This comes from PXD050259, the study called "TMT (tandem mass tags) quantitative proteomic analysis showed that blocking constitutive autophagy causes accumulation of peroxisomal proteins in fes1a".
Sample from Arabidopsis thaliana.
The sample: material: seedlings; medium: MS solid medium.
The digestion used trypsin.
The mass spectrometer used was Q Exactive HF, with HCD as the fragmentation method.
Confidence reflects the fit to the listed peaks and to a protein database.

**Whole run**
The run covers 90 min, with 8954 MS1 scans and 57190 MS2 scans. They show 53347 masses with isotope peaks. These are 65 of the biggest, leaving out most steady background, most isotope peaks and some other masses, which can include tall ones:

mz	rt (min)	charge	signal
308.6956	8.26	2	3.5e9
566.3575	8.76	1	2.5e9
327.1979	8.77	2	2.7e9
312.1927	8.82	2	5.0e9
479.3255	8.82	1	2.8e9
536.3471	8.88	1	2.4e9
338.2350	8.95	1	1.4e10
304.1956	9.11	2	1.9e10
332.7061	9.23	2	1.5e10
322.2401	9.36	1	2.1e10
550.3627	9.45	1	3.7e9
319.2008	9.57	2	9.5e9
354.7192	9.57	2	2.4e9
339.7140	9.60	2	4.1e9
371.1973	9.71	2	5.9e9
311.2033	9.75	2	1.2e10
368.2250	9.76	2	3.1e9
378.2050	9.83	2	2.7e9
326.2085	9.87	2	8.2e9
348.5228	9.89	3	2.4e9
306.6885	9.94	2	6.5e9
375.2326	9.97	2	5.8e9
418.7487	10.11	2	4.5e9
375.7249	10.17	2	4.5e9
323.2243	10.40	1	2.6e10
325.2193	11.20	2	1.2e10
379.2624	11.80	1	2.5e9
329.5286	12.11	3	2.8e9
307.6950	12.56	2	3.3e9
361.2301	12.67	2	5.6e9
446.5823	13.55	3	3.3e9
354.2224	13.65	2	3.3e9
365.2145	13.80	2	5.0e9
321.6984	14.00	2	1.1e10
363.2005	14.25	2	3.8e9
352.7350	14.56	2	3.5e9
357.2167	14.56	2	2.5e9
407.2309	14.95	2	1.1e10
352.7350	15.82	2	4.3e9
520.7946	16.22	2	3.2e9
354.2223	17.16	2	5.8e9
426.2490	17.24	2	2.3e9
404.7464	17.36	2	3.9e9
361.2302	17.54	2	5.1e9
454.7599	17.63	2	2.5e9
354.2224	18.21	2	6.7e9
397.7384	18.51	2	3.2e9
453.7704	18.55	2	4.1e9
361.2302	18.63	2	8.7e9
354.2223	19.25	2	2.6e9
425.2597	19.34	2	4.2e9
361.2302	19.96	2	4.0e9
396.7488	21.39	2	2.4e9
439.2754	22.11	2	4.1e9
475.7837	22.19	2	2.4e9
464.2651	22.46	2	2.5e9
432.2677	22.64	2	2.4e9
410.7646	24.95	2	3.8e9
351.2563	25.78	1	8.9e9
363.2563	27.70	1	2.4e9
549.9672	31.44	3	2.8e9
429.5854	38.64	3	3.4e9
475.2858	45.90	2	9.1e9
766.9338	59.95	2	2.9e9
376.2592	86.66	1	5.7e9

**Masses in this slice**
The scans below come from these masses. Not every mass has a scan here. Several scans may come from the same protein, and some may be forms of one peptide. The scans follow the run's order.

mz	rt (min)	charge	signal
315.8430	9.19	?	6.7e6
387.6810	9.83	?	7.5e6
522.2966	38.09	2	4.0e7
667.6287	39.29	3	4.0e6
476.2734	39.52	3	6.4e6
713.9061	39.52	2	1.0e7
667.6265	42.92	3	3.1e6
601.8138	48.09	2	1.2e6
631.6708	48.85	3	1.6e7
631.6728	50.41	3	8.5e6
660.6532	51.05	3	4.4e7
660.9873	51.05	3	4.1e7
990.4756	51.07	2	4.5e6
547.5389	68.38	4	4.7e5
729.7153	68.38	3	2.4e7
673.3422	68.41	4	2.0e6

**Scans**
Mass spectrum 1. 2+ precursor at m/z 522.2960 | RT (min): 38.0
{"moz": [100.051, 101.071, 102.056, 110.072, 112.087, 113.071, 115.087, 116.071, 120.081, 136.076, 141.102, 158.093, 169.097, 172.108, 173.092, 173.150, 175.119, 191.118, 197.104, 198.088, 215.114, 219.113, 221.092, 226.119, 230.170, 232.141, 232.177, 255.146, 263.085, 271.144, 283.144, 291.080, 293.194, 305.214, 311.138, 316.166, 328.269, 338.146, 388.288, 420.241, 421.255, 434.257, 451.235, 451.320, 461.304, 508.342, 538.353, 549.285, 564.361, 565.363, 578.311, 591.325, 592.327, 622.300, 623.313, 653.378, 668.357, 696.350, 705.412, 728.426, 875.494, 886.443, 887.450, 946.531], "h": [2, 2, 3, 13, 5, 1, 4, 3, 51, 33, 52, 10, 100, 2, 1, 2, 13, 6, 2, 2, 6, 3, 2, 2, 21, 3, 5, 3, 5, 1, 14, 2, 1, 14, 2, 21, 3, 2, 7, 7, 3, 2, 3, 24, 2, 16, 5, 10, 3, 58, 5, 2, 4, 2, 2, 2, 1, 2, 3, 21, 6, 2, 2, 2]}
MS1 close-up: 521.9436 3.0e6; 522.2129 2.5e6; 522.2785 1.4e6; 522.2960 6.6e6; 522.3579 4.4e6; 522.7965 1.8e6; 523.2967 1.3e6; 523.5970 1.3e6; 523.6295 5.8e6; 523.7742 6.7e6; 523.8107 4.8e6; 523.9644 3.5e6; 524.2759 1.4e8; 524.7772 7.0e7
Identified fragments:
mz,ion
120.081,imm(F)
136.076,imm(Y)
141.102,a2
169.097,b2
191.118,internal AF-CO
219.113,internal AF
221.092,internal YG
283.144,internal FY-CO
305.214,intact tag
311.138,internal FY
316.166,b3
451.320,y1
508.342,y2
565.363,y3
728.426,y4
875.494,y5
946.531,y6
Top hit: PAFYGGK(+304.21) 99%

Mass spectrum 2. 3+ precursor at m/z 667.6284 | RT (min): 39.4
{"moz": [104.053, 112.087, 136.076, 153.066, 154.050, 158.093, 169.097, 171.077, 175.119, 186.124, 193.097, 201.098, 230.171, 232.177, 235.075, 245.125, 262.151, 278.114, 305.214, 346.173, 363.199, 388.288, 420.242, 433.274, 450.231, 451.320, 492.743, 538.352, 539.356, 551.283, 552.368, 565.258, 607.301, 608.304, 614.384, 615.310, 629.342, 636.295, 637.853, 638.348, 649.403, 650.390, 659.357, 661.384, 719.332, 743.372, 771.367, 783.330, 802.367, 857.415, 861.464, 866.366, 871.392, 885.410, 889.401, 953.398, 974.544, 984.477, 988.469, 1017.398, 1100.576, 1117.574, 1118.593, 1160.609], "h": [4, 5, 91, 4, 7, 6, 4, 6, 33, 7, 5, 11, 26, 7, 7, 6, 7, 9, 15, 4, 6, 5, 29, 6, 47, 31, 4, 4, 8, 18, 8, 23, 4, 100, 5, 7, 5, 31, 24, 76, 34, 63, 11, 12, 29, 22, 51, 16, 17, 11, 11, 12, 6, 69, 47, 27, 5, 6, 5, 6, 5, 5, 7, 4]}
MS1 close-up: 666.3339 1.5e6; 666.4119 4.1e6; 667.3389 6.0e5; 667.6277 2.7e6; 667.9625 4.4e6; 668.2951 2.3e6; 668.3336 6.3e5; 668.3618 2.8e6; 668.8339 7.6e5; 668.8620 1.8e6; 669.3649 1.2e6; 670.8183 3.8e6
Identified fragments:
mz,ion
104.053,imm(M)
112.087,imm(R-NH3)
136.076,imm(Y)
158.093,y1-NH3
175.119,y1
235.075,internal SM(+15.99)
245.125,y2-NH3
262.151,y2
278.114,internal YN
305.214,intact tag
346.173,y3-NH3
363.199,y3
420.242,b1
450.231,y4
551.283,b2
565.258,y5
608.304,b3
636.295,y6
719.332,y7-CH4SO
743.372,a4
771.367,b4
783.330,y7
857.415,a5
866.366,y8-CH4SO
885.410,b5
953.398,y9-CH4SO
984.477,b6
1017.398,y9
Top hit: (+304.21)-DMGYNVSM(+15.99)M(+15.99)ADSTSR 99%

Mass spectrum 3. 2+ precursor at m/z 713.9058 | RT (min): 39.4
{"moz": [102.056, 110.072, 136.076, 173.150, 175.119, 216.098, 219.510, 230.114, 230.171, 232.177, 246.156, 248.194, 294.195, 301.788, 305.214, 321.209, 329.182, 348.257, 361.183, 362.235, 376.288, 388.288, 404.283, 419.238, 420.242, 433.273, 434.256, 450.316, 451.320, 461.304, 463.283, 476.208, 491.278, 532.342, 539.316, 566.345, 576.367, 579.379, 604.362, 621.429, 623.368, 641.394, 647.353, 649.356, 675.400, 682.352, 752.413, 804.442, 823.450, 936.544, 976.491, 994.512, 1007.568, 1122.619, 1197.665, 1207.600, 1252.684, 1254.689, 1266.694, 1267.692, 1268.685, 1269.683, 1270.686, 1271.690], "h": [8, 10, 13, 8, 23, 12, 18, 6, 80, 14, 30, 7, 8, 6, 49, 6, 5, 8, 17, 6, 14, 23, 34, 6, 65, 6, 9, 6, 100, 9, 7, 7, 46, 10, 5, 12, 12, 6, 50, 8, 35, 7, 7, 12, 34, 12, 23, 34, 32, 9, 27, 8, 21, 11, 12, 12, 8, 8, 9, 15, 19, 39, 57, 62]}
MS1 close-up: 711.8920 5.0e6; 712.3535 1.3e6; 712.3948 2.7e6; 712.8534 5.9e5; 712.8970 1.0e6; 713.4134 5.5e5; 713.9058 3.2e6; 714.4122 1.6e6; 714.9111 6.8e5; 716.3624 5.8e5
Identified fragments:
mz,ion
102.056,imm(E)
305.214,intact tag
420.242,b1
451.320,y1
463.283,a2
491.278,b2
566.345,y2
576.367,a3
604.362,b3
623.368,y3
675.400,b4
752.413,y4
804.442,b5
823.450,y5
976.491,b7
1007.568,y7
Top hit: (+304.21)-DALAEGDK(+304.21) 99%

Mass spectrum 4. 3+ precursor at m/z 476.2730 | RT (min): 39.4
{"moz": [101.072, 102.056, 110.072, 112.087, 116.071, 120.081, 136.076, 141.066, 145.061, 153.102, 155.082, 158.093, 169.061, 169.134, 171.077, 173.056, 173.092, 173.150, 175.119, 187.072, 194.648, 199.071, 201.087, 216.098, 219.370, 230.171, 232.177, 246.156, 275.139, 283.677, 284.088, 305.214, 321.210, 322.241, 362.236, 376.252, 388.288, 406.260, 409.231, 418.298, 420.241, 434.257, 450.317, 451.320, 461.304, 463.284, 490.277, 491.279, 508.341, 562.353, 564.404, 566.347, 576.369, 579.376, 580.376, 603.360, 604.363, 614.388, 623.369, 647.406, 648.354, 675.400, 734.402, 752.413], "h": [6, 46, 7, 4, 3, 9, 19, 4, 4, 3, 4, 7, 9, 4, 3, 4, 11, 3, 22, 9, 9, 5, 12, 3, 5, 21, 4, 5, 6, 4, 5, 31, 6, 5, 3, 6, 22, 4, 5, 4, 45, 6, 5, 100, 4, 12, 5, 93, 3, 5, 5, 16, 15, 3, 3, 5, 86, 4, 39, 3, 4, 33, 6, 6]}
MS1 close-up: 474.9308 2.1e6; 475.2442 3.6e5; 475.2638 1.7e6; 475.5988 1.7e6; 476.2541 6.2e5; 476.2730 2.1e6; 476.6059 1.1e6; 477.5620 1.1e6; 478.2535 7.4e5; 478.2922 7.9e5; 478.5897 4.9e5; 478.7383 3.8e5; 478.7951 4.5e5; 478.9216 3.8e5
The same neutral mass as scan 3, in a different charge state and at about the same time. Shared peaks include scan 3's b1, b2, b3, b4, y1, y2, y3 and y4.
Identified fragments:
mz,ion
102.056,imm(E)
145.061,internal GD-CO
169.061,internal EG-H2O
173.056,internal GD
173.092,internal AE-CO
187.072,internal EG
201.087,internal AE
283.677,y2^2
305.214,intact tag
420.241,b1
451.320,y1
463.284,a2
491.279,b2
566.347,y2
576.369,a3
604.363,b3
623.369,y3
647.406,a4
675.400,b4
734.402,y4-H2O
752.413,y4
Top hit: (+304.21)-DALAEGDK(+304.21) 99%

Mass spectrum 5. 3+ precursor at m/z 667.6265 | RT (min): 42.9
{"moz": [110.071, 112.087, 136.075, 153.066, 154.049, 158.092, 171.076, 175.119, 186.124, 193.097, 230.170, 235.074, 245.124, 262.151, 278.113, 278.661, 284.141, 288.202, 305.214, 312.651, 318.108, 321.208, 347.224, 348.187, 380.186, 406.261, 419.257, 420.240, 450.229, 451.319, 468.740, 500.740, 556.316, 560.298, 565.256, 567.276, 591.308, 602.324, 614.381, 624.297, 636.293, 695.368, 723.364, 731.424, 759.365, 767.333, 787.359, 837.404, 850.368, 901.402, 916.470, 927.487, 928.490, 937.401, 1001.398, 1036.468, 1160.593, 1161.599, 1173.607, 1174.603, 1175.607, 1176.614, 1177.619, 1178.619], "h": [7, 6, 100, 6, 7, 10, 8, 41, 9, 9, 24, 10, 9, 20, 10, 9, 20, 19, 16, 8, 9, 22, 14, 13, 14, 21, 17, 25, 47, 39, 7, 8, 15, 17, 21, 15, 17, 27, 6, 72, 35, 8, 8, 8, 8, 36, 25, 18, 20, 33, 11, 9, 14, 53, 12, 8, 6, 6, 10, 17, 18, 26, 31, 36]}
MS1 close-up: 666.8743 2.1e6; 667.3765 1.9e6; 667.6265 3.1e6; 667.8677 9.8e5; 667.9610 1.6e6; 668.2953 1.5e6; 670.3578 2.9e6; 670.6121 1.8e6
Same precursor as scan 2, but 4 min later. A modification may sit on another residue here, which would move the fragments between the two sites. The peaks in common include scan 2's b1, y1, y2, y4, y5 and y6.
Identified fragments:
mz,ion
112.087,imm(R-NH3)
136.075,imm(Y)
158.092,y1-NH3
175.119,y1
235.074,internal SM(+15.99)
245.124,y2-NH3
262.151,y2
278.113,internal YN
305.214,intact tag
318.108,internal MAD
420.240,b1
450.229,y4
560.298,b3-CH4SO
565.256,y5
567.276,b2
624.297,b3
636.293,y6
723.364,b4-CH4SO
759.365,a4
767.333,y7
787.359,b4
837.404,b5-CH4SO
850.368,y8-CH4SO
901.402,b5
937.401,y9-CH4SO
1001.398,y9
1036.468,y10-CH4SO
Top hit: (+304.21)-DM(+15.99)GYNVSM(+15.99)MADSTSR 98%

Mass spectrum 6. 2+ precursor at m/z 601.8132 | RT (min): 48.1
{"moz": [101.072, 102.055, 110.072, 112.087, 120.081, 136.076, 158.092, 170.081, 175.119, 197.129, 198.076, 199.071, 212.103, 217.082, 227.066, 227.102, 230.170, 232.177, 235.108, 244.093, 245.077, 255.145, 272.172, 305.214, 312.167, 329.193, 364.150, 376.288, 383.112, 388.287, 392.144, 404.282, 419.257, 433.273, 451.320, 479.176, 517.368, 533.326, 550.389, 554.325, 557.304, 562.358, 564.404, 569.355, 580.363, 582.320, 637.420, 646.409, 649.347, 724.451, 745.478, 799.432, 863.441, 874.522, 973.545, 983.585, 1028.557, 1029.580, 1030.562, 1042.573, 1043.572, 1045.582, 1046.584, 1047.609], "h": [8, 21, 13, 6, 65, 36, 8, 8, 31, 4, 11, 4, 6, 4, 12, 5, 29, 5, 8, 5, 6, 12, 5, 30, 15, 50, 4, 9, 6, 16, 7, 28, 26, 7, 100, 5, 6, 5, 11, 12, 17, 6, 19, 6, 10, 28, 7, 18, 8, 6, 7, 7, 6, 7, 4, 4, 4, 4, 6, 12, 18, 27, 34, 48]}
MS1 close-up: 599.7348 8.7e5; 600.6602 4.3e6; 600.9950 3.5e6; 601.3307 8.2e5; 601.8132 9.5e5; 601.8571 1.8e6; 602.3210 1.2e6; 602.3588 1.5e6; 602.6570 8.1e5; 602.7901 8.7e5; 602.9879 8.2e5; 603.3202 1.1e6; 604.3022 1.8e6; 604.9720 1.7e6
Identified fragments:
mz,ion
102.055,a1
120.081,imm(F)
217.082,a2
227.066,b2-H2O
245.077,b2
305.214,intact tag
364.150,a3
392.144,b3
451.320,y1
479.176,b4
550.389,y2
637.420,y3
724.451,y4
Top hit: (+42.01)-SDFSSSVK(+304.21) 90%
Probable co-eluting peptide: (+304.21)-VIEVEGPR [z=2] - y1 175.119, y2 272.172, y3 329.193, b2 517.368, y5 557.304, b3 646.409, b4 745.478, y7 799.432, b5 874.522

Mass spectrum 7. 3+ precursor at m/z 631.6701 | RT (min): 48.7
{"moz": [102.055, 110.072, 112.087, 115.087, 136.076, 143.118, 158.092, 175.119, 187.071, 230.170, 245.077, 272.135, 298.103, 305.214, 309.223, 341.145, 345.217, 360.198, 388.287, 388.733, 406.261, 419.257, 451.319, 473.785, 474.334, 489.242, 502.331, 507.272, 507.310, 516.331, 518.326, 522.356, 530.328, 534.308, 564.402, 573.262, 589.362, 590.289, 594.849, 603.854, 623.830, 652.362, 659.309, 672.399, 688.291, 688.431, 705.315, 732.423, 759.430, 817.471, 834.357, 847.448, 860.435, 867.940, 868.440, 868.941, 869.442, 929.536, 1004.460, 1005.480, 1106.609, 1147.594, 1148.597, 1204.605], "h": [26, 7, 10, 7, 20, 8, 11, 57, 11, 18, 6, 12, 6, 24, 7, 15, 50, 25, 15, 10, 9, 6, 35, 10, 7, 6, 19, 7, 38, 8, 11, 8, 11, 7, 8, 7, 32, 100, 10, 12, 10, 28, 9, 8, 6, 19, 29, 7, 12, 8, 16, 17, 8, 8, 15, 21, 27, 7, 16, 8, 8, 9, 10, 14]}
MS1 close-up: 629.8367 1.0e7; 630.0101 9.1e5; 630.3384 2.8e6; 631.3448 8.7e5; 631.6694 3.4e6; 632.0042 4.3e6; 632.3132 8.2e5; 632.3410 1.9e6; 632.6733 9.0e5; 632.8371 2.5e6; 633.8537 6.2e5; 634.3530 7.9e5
Identified fragments:
mz,ion
102.055,imm(E)
112.087,imm(R-NH3)
158.092,y1-NH3
175.119,y1
245.077,internal EN(+0.98)
272.135,y2-NH3
305.214,intact tag
345.217,b3^2
360.198,y3
388.733,b4^2
473.785,b6^2
489.242,y4
530.328,b7^2
573.262,y5-NH3
590.289,y5
594.849,b8^2
652.362,b9^2
672.399,b3-NH3
688.291,y6-NH3
705.315,y6
759.430,b4-NH3
834.357,y7
929.536,b6-NH3
1004.460,y9
Top hit: (+304.21)-RLDSIGLEN(+0.98)TEANR 99%

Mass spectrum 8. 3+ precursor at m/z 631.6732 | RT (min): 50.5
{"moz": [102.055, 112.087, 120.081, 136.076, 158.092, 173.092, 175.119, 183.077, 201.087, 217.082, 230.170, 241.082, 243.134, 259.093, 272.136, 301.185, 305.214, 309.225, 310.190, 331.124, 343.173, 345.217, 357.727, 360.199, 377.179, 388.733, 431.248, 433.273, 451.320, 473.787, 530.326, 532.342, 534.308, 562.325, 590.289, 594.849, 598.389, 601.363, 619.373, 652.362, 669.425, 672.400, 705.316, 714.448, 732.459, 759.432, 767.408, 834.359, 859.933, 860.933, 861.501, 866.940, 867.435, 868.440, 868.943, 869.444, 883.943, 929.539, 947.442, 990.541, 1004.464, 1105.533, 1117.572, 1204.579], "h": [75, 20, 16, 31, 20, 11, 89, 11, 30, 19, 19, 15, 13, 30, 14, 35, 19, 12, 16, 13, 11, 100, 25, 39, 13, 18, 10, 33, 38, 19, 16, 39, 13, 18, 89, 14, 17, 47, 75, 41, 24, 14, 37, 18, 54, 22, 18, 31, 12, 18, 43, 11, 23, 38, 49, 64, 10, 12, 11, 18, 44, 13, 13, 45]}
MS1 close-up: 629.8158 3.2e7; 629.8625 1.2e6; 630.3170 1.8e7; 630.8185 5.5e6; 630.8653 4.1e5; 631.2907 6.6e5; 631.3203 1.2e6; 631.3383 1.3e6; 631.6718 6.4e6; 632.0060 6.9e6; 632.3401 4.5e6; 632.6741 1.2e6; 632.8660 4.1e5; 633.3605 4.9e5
Same precursor as scan 7, but 2 min later. The peaks in common include scan 7's b8^2, b9^2, y1, y3, y5, y6, y7 and y9.
Identified fragments:
mz,ion
102.055,imm(E)
112.087,imm(R-NH3)
158.092,y1-NH3
175.119,y1
272.136,y2-NH3
305.214,intact tag
343.173,y3-NH3
345.217,b3^2
360.199,y3
388.733,b4^2
473.787,b6^2
530.326,b7^2
590.289,y5
594.849,b8^2
652.362,b9^2
672.400,b3-NH3
705.316,y6
759.432,b4-NH3
767.408,b11^2
834.359,y7
929.539,b6-NH3
947.442,y8
1004.464,y9
1204.579,y11
Top hit: (+304.21)-RLDSIGLEN(+0.98)TEANR 99%

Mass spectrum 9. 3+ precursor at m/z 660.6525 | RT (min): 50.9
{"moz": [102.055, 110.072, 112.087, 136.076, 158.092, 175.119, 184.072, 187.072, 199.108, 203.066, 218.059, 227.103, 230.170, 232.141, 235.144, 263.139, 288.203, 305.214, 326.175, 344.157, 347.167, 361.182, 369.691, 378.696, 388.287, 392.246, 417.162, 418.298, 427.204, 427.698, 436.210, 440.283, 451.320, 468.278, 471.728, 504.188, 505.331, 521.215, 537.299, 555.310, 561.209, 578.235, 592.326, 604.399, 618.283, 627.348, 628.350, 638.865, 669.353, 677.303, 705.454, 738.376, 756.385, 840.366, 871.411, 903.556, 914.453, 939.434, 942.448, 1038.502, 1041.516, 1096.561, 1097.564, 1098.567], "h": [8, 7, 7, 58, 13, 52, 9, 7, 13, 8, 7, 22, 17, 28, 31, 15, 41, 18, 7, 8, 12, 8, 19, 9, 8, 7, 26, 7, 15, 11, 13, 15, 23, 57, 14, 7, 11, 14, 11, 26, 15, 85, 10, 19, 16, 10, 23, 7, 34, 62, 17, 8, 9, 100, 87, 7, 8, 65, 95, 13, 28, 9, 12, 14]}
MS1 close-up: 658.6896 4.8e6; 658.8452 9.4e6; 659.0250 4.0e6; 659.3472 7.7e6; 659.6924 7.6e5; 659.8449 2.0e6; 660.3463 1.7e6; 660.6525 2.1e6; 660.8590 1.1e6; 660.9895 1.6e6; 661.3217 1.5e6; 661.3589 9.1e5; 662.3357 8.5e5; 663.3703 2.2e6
Identified fragments:
mz,ion
102.055,imm(E)
112.087,imm(R-NH3)
136.076,imm(Y)
158.092,y1-NH3
175.119,y1
187.072,internal DA
203.066,internal SD
218.059,internal GC(+57.02)
235.144,internal VY-CO
263.139,internal VY
305.214,intact tag
344.157,y3-NH3
361.182,y3
440.283,a1
468.278,b1
504.188,y4-NH3
521.215,y4
537.299,b2-H2O
555.310,b2
561.209,y5-NH3
578.235,y5
669.353,b3
677.303,y6
738.376,b4-H2O
756.385,b4
840.366,y7
871.411,b5
914.453,a6
939.434,y8
942.448,b6
1038.502,y9
1041.516,b7
Top hit: (+304.21)-YSNSDAVVYVGC(+57.02)GER 99%

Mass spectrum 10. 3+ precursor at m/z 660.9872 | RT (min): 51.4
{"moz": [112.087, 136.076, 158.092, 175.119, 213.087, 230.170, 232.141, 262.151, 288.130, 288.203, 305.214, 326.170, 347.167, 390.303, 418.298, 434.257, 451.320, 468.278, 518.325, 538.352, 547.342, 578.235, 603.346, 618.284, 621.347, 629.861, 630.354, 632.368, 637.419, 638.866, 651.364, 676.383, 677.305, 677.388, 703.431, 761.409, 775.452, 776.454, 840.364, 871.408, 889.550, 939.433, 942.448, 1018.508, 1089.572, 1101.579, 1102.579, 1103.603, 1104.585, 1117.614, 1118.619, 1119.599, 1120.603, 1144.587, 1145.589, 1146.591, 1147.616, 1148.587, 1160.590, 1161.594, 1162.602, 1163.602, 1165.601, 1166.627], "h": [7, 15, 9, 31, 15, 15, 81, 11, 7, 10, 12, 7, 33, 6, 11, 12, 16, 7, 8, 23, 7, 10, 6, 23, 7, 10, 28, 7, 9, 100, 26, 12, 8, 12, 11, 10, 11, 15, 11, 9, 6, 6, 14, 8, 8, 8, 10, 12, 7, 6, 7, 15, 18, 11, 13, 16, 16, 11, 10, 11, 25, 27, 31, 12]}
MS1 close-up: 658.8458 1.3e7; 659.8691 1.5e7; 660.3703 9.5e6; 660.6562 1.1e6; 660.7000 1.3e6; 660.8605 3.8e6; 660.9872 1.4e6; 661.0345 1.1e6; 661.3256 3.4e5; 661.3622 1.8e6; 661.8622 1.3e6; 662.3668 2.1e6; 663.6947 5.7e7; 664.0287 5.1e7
Identified fragments:
mz,ion
112.087,imm(R-NH3)
136.076,imm(Y)
158.092,y1-NH3
175.119,y1
305.214,intact tag
468.278,b1
578.235,y5
677.305,y6
840.364,y7
871.408,b5
939.433,y8
942.448,b6
Top hit: (+304.21)-YSNSDAVVYVGC(+57.02)GER selected as M+1 90%

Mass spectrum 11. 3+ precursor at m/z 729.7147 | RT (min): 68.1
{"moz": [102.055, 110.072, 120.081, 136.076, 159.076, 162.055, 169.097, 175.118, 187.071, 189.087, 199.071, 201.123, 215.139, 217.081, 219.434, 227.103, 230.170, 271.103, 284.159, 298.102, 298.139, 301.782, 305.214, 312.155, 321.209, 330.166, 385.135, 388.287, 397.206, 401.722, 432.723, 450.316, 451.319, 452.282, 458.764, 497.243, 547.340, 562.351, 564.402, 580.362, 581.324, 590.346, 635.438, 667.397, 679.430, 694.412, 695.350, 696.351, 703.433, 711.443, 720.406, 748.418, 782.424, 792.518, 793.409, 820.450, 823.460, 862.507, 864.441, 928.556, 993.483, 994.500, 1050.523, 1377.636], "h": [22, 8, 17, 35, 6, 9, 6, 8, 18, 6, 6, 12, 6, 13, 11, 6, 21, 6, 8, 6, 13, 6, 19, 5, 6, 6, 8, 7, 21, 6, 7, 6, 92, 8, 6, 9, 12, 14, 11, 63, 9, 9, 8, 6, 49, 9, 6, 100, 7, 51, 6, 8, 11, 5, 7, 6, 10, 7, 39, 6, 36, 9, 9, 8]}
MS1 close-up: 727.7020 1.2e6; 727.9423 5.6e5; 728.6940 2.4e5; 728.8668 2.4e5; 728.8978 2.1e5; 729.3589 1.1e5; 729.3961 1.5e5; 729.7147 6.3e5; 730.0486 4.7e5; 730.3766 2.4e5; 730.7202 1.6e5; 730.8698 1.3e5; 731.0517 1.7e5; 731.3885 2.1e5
Identified fragments:
mz,ion
102.055,imm(E)
120.081,imm(F)
159.076,internal EG-CO
169.097,internal PA
187.071,internal EG
189.087,internal DT-CO
199.071,internal DT-H2O
215.139,internal TL
217.081,internal DT
298.139,internal PAE
305.214,intact tag
312.155,internal DTL-H2O
330.166,internal DTL
451.319,y1
452.282,b1
562.351,y2-H2O
580.362,y2
581.324,b2
679.430,y3
696.351,b3
792.518,y4
793.409,b4
864.441,b5
993.483,b6
Top hit: (+304.21)-FEDPAEGEDTLVEK(+304.21) 99%

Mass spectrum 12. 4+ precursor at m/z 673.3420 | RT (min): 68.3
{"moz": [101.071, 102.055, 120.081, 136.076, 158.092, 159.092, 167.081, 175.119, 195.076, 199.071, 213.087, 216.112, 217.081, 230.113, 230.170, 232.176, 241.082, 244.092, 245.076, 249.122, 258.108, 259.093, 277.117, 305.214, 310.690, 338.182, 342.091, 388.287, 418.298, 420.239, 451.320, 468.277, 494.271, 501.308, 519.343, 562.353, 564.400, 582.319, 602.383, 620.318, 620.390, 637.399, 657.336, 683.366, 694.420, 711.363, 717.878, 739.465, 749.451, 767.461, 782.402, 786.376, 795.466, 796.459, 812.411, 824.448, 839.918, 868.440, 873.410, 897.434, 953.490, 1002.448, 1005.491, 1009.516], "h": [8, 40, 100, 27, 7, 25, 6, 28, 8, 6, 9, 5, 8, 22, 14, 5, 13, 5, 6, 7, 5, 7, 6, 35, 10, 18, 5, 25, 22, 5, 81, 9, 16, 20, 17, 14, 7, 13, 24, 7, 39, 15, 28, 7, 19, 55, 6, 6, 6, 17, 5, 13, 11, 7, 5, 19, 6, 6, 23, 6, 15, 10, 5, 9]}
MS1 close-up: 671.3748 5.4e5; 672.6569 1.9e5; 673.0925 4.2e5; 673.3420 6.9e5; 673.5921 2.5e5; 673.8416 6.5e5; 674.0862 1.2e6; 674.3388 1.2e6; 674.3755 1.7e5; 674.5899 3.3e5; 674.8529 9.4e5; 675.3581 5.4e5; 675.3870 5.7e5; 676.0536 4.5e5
Identified fragments:
mz,ion
102.055,imm(E)
120.081,imm(F)
136.076,imm(Y)
158.092,y1-NH3
175.119,y1
305.214,intact tag
418.298,b1
494.271,y4
519.343,b2
602.383,b3-H2O
620.390,b3
657.336,y5
717.878,y9^2
739.465,a4
749.451,b4-H2O
767.461,b4
782.402,y10^2
786.376,y6
839.918,y11^2
873.410,y7
897.434,y12^2
1002.448,y8
Top hit: (+304.21)-LTTFEDDEK(+304.21)ESEYGYVR selected as M+1 99%

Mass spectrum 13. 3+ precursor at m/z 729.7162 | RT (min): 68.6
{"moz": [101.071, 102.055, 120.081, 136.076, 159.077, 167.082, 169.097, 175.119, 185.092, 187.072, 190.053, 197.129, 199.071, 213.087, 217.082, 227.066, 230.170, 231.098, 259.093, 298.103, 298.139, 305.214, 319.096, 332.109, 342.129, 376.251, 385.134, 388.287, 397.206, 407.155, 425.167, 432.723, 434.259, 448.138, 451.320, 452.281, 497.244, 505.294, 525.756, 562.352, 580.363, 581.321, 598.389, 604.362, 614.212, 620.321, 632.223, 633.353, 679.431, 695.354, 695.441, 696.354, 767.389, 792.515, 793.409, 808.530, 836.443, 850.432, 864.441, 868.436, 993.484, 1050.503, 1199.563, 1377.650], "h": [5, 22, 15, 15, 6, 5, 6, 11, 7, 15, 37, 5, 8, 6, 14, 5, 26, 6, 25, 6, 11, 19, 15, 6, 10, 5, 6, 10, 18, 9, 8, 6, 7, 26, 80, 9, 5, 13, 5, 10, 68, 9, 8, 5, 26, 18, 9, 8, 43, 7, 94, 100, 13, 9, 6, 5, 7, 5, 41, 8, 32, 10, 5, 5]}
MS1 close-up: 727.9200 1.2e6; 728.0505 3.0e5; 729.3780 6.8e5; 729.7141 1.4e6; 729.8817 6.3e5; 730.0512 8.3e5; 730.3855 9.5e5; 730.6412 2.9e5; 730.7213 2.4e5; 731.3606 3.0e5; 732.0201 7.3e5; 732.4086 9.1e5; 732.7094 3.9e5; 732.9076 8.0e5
Same precursor as scan 11. Shared peaks include scan 11's b3, b4, b5, b6, y1, y2, y3 and y4.
Identified fragments:
mz,ion
102.055,imm(E)
120.081,imm(F)
159.077,internal EG-CO
169.097,internal PA
185.092,internal DP-CO
187.072,internal EG
199.071,internal DT-H2O
213.087,internal DP
217.082,internal DT
298.139,internal PAE
305.214,intact tag
342.129,internal EDP
451.320,y1
452.281,b1
562.352,y2-H2O
580.363,y2
581.321,b2
679.431,y3
696.354,b3
792.515,y4
793.409,b4
836.443,a5
864.441,b5
868.436,y13^2
993.484,b6
1050.503,b7
Top hit: (+304.21)-FEDPAEGEDTLVEK(+304.21) 99%

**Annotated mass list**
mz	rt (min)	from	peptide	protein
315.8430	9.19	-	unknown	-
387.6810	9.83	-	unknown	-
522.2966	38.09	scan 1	PAFYGGK(+304.21)	VHA-A
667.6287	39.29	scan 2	(+304.21)-DMGYNVSM(+15.99)M(+15.99)ADSTSR	VHA-A
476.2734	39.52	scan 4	(+304.21)-DALAEGDK(+304.21)	VHA-A
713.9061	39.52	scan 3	(+304.21)-DALAEGDK(+304.21)	VHA-A
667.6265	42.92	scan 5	(+304.21)-DM(+15.99)GYNVSM(+15.99)MADSTSR	VHA-A
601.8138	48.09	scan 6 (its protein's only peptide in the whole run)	(+42.01)-SDFSSSVK(+304.21)	KCS5 (rests on one peptide)
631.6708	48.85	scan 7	(+304.21)-RLDSIGLEN(+0.98)TEANR	FBA2
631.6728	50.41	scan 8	(+304.21)-RLDSIGLEN(+0.98)TEANR	FBA2
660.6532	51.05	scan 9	(+304.21)-YSNSDAVVYVGC(+57.02)GER	VHA-A
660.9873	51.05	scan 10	(+304.21)-YSNSDAVVYVGC(+57.02)GER selected as M+1	VHA-A
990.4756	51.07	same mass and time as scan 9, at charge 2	(+304.21)-YSNSDAVVYVGC(+57.02)GER	VHA-A
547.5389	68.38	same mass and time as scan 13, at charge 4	(+304.21)-FEDPAEGEDTLVEK(+304.21)	VHA-A
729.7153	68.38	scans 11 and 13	(+304.21)-FEDPAEGEDTLVEK(+304.21)	VHA-A
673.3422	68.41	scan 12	(+304.21)-LTTFEDDEK(+304.21)ESEYGYVR selected as M+1	VHA-A

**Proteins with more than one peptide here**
- Scans 1, 2, 3, 4, 5, 9, 10, 11, 12 and 13: 6 peptides of V-type proton ATPase catalytic subunit A (VHA-A, O23654). These scans cover residues 2-25, 268-282, 342-356, 502-509 and 590-603 of its 623 residues.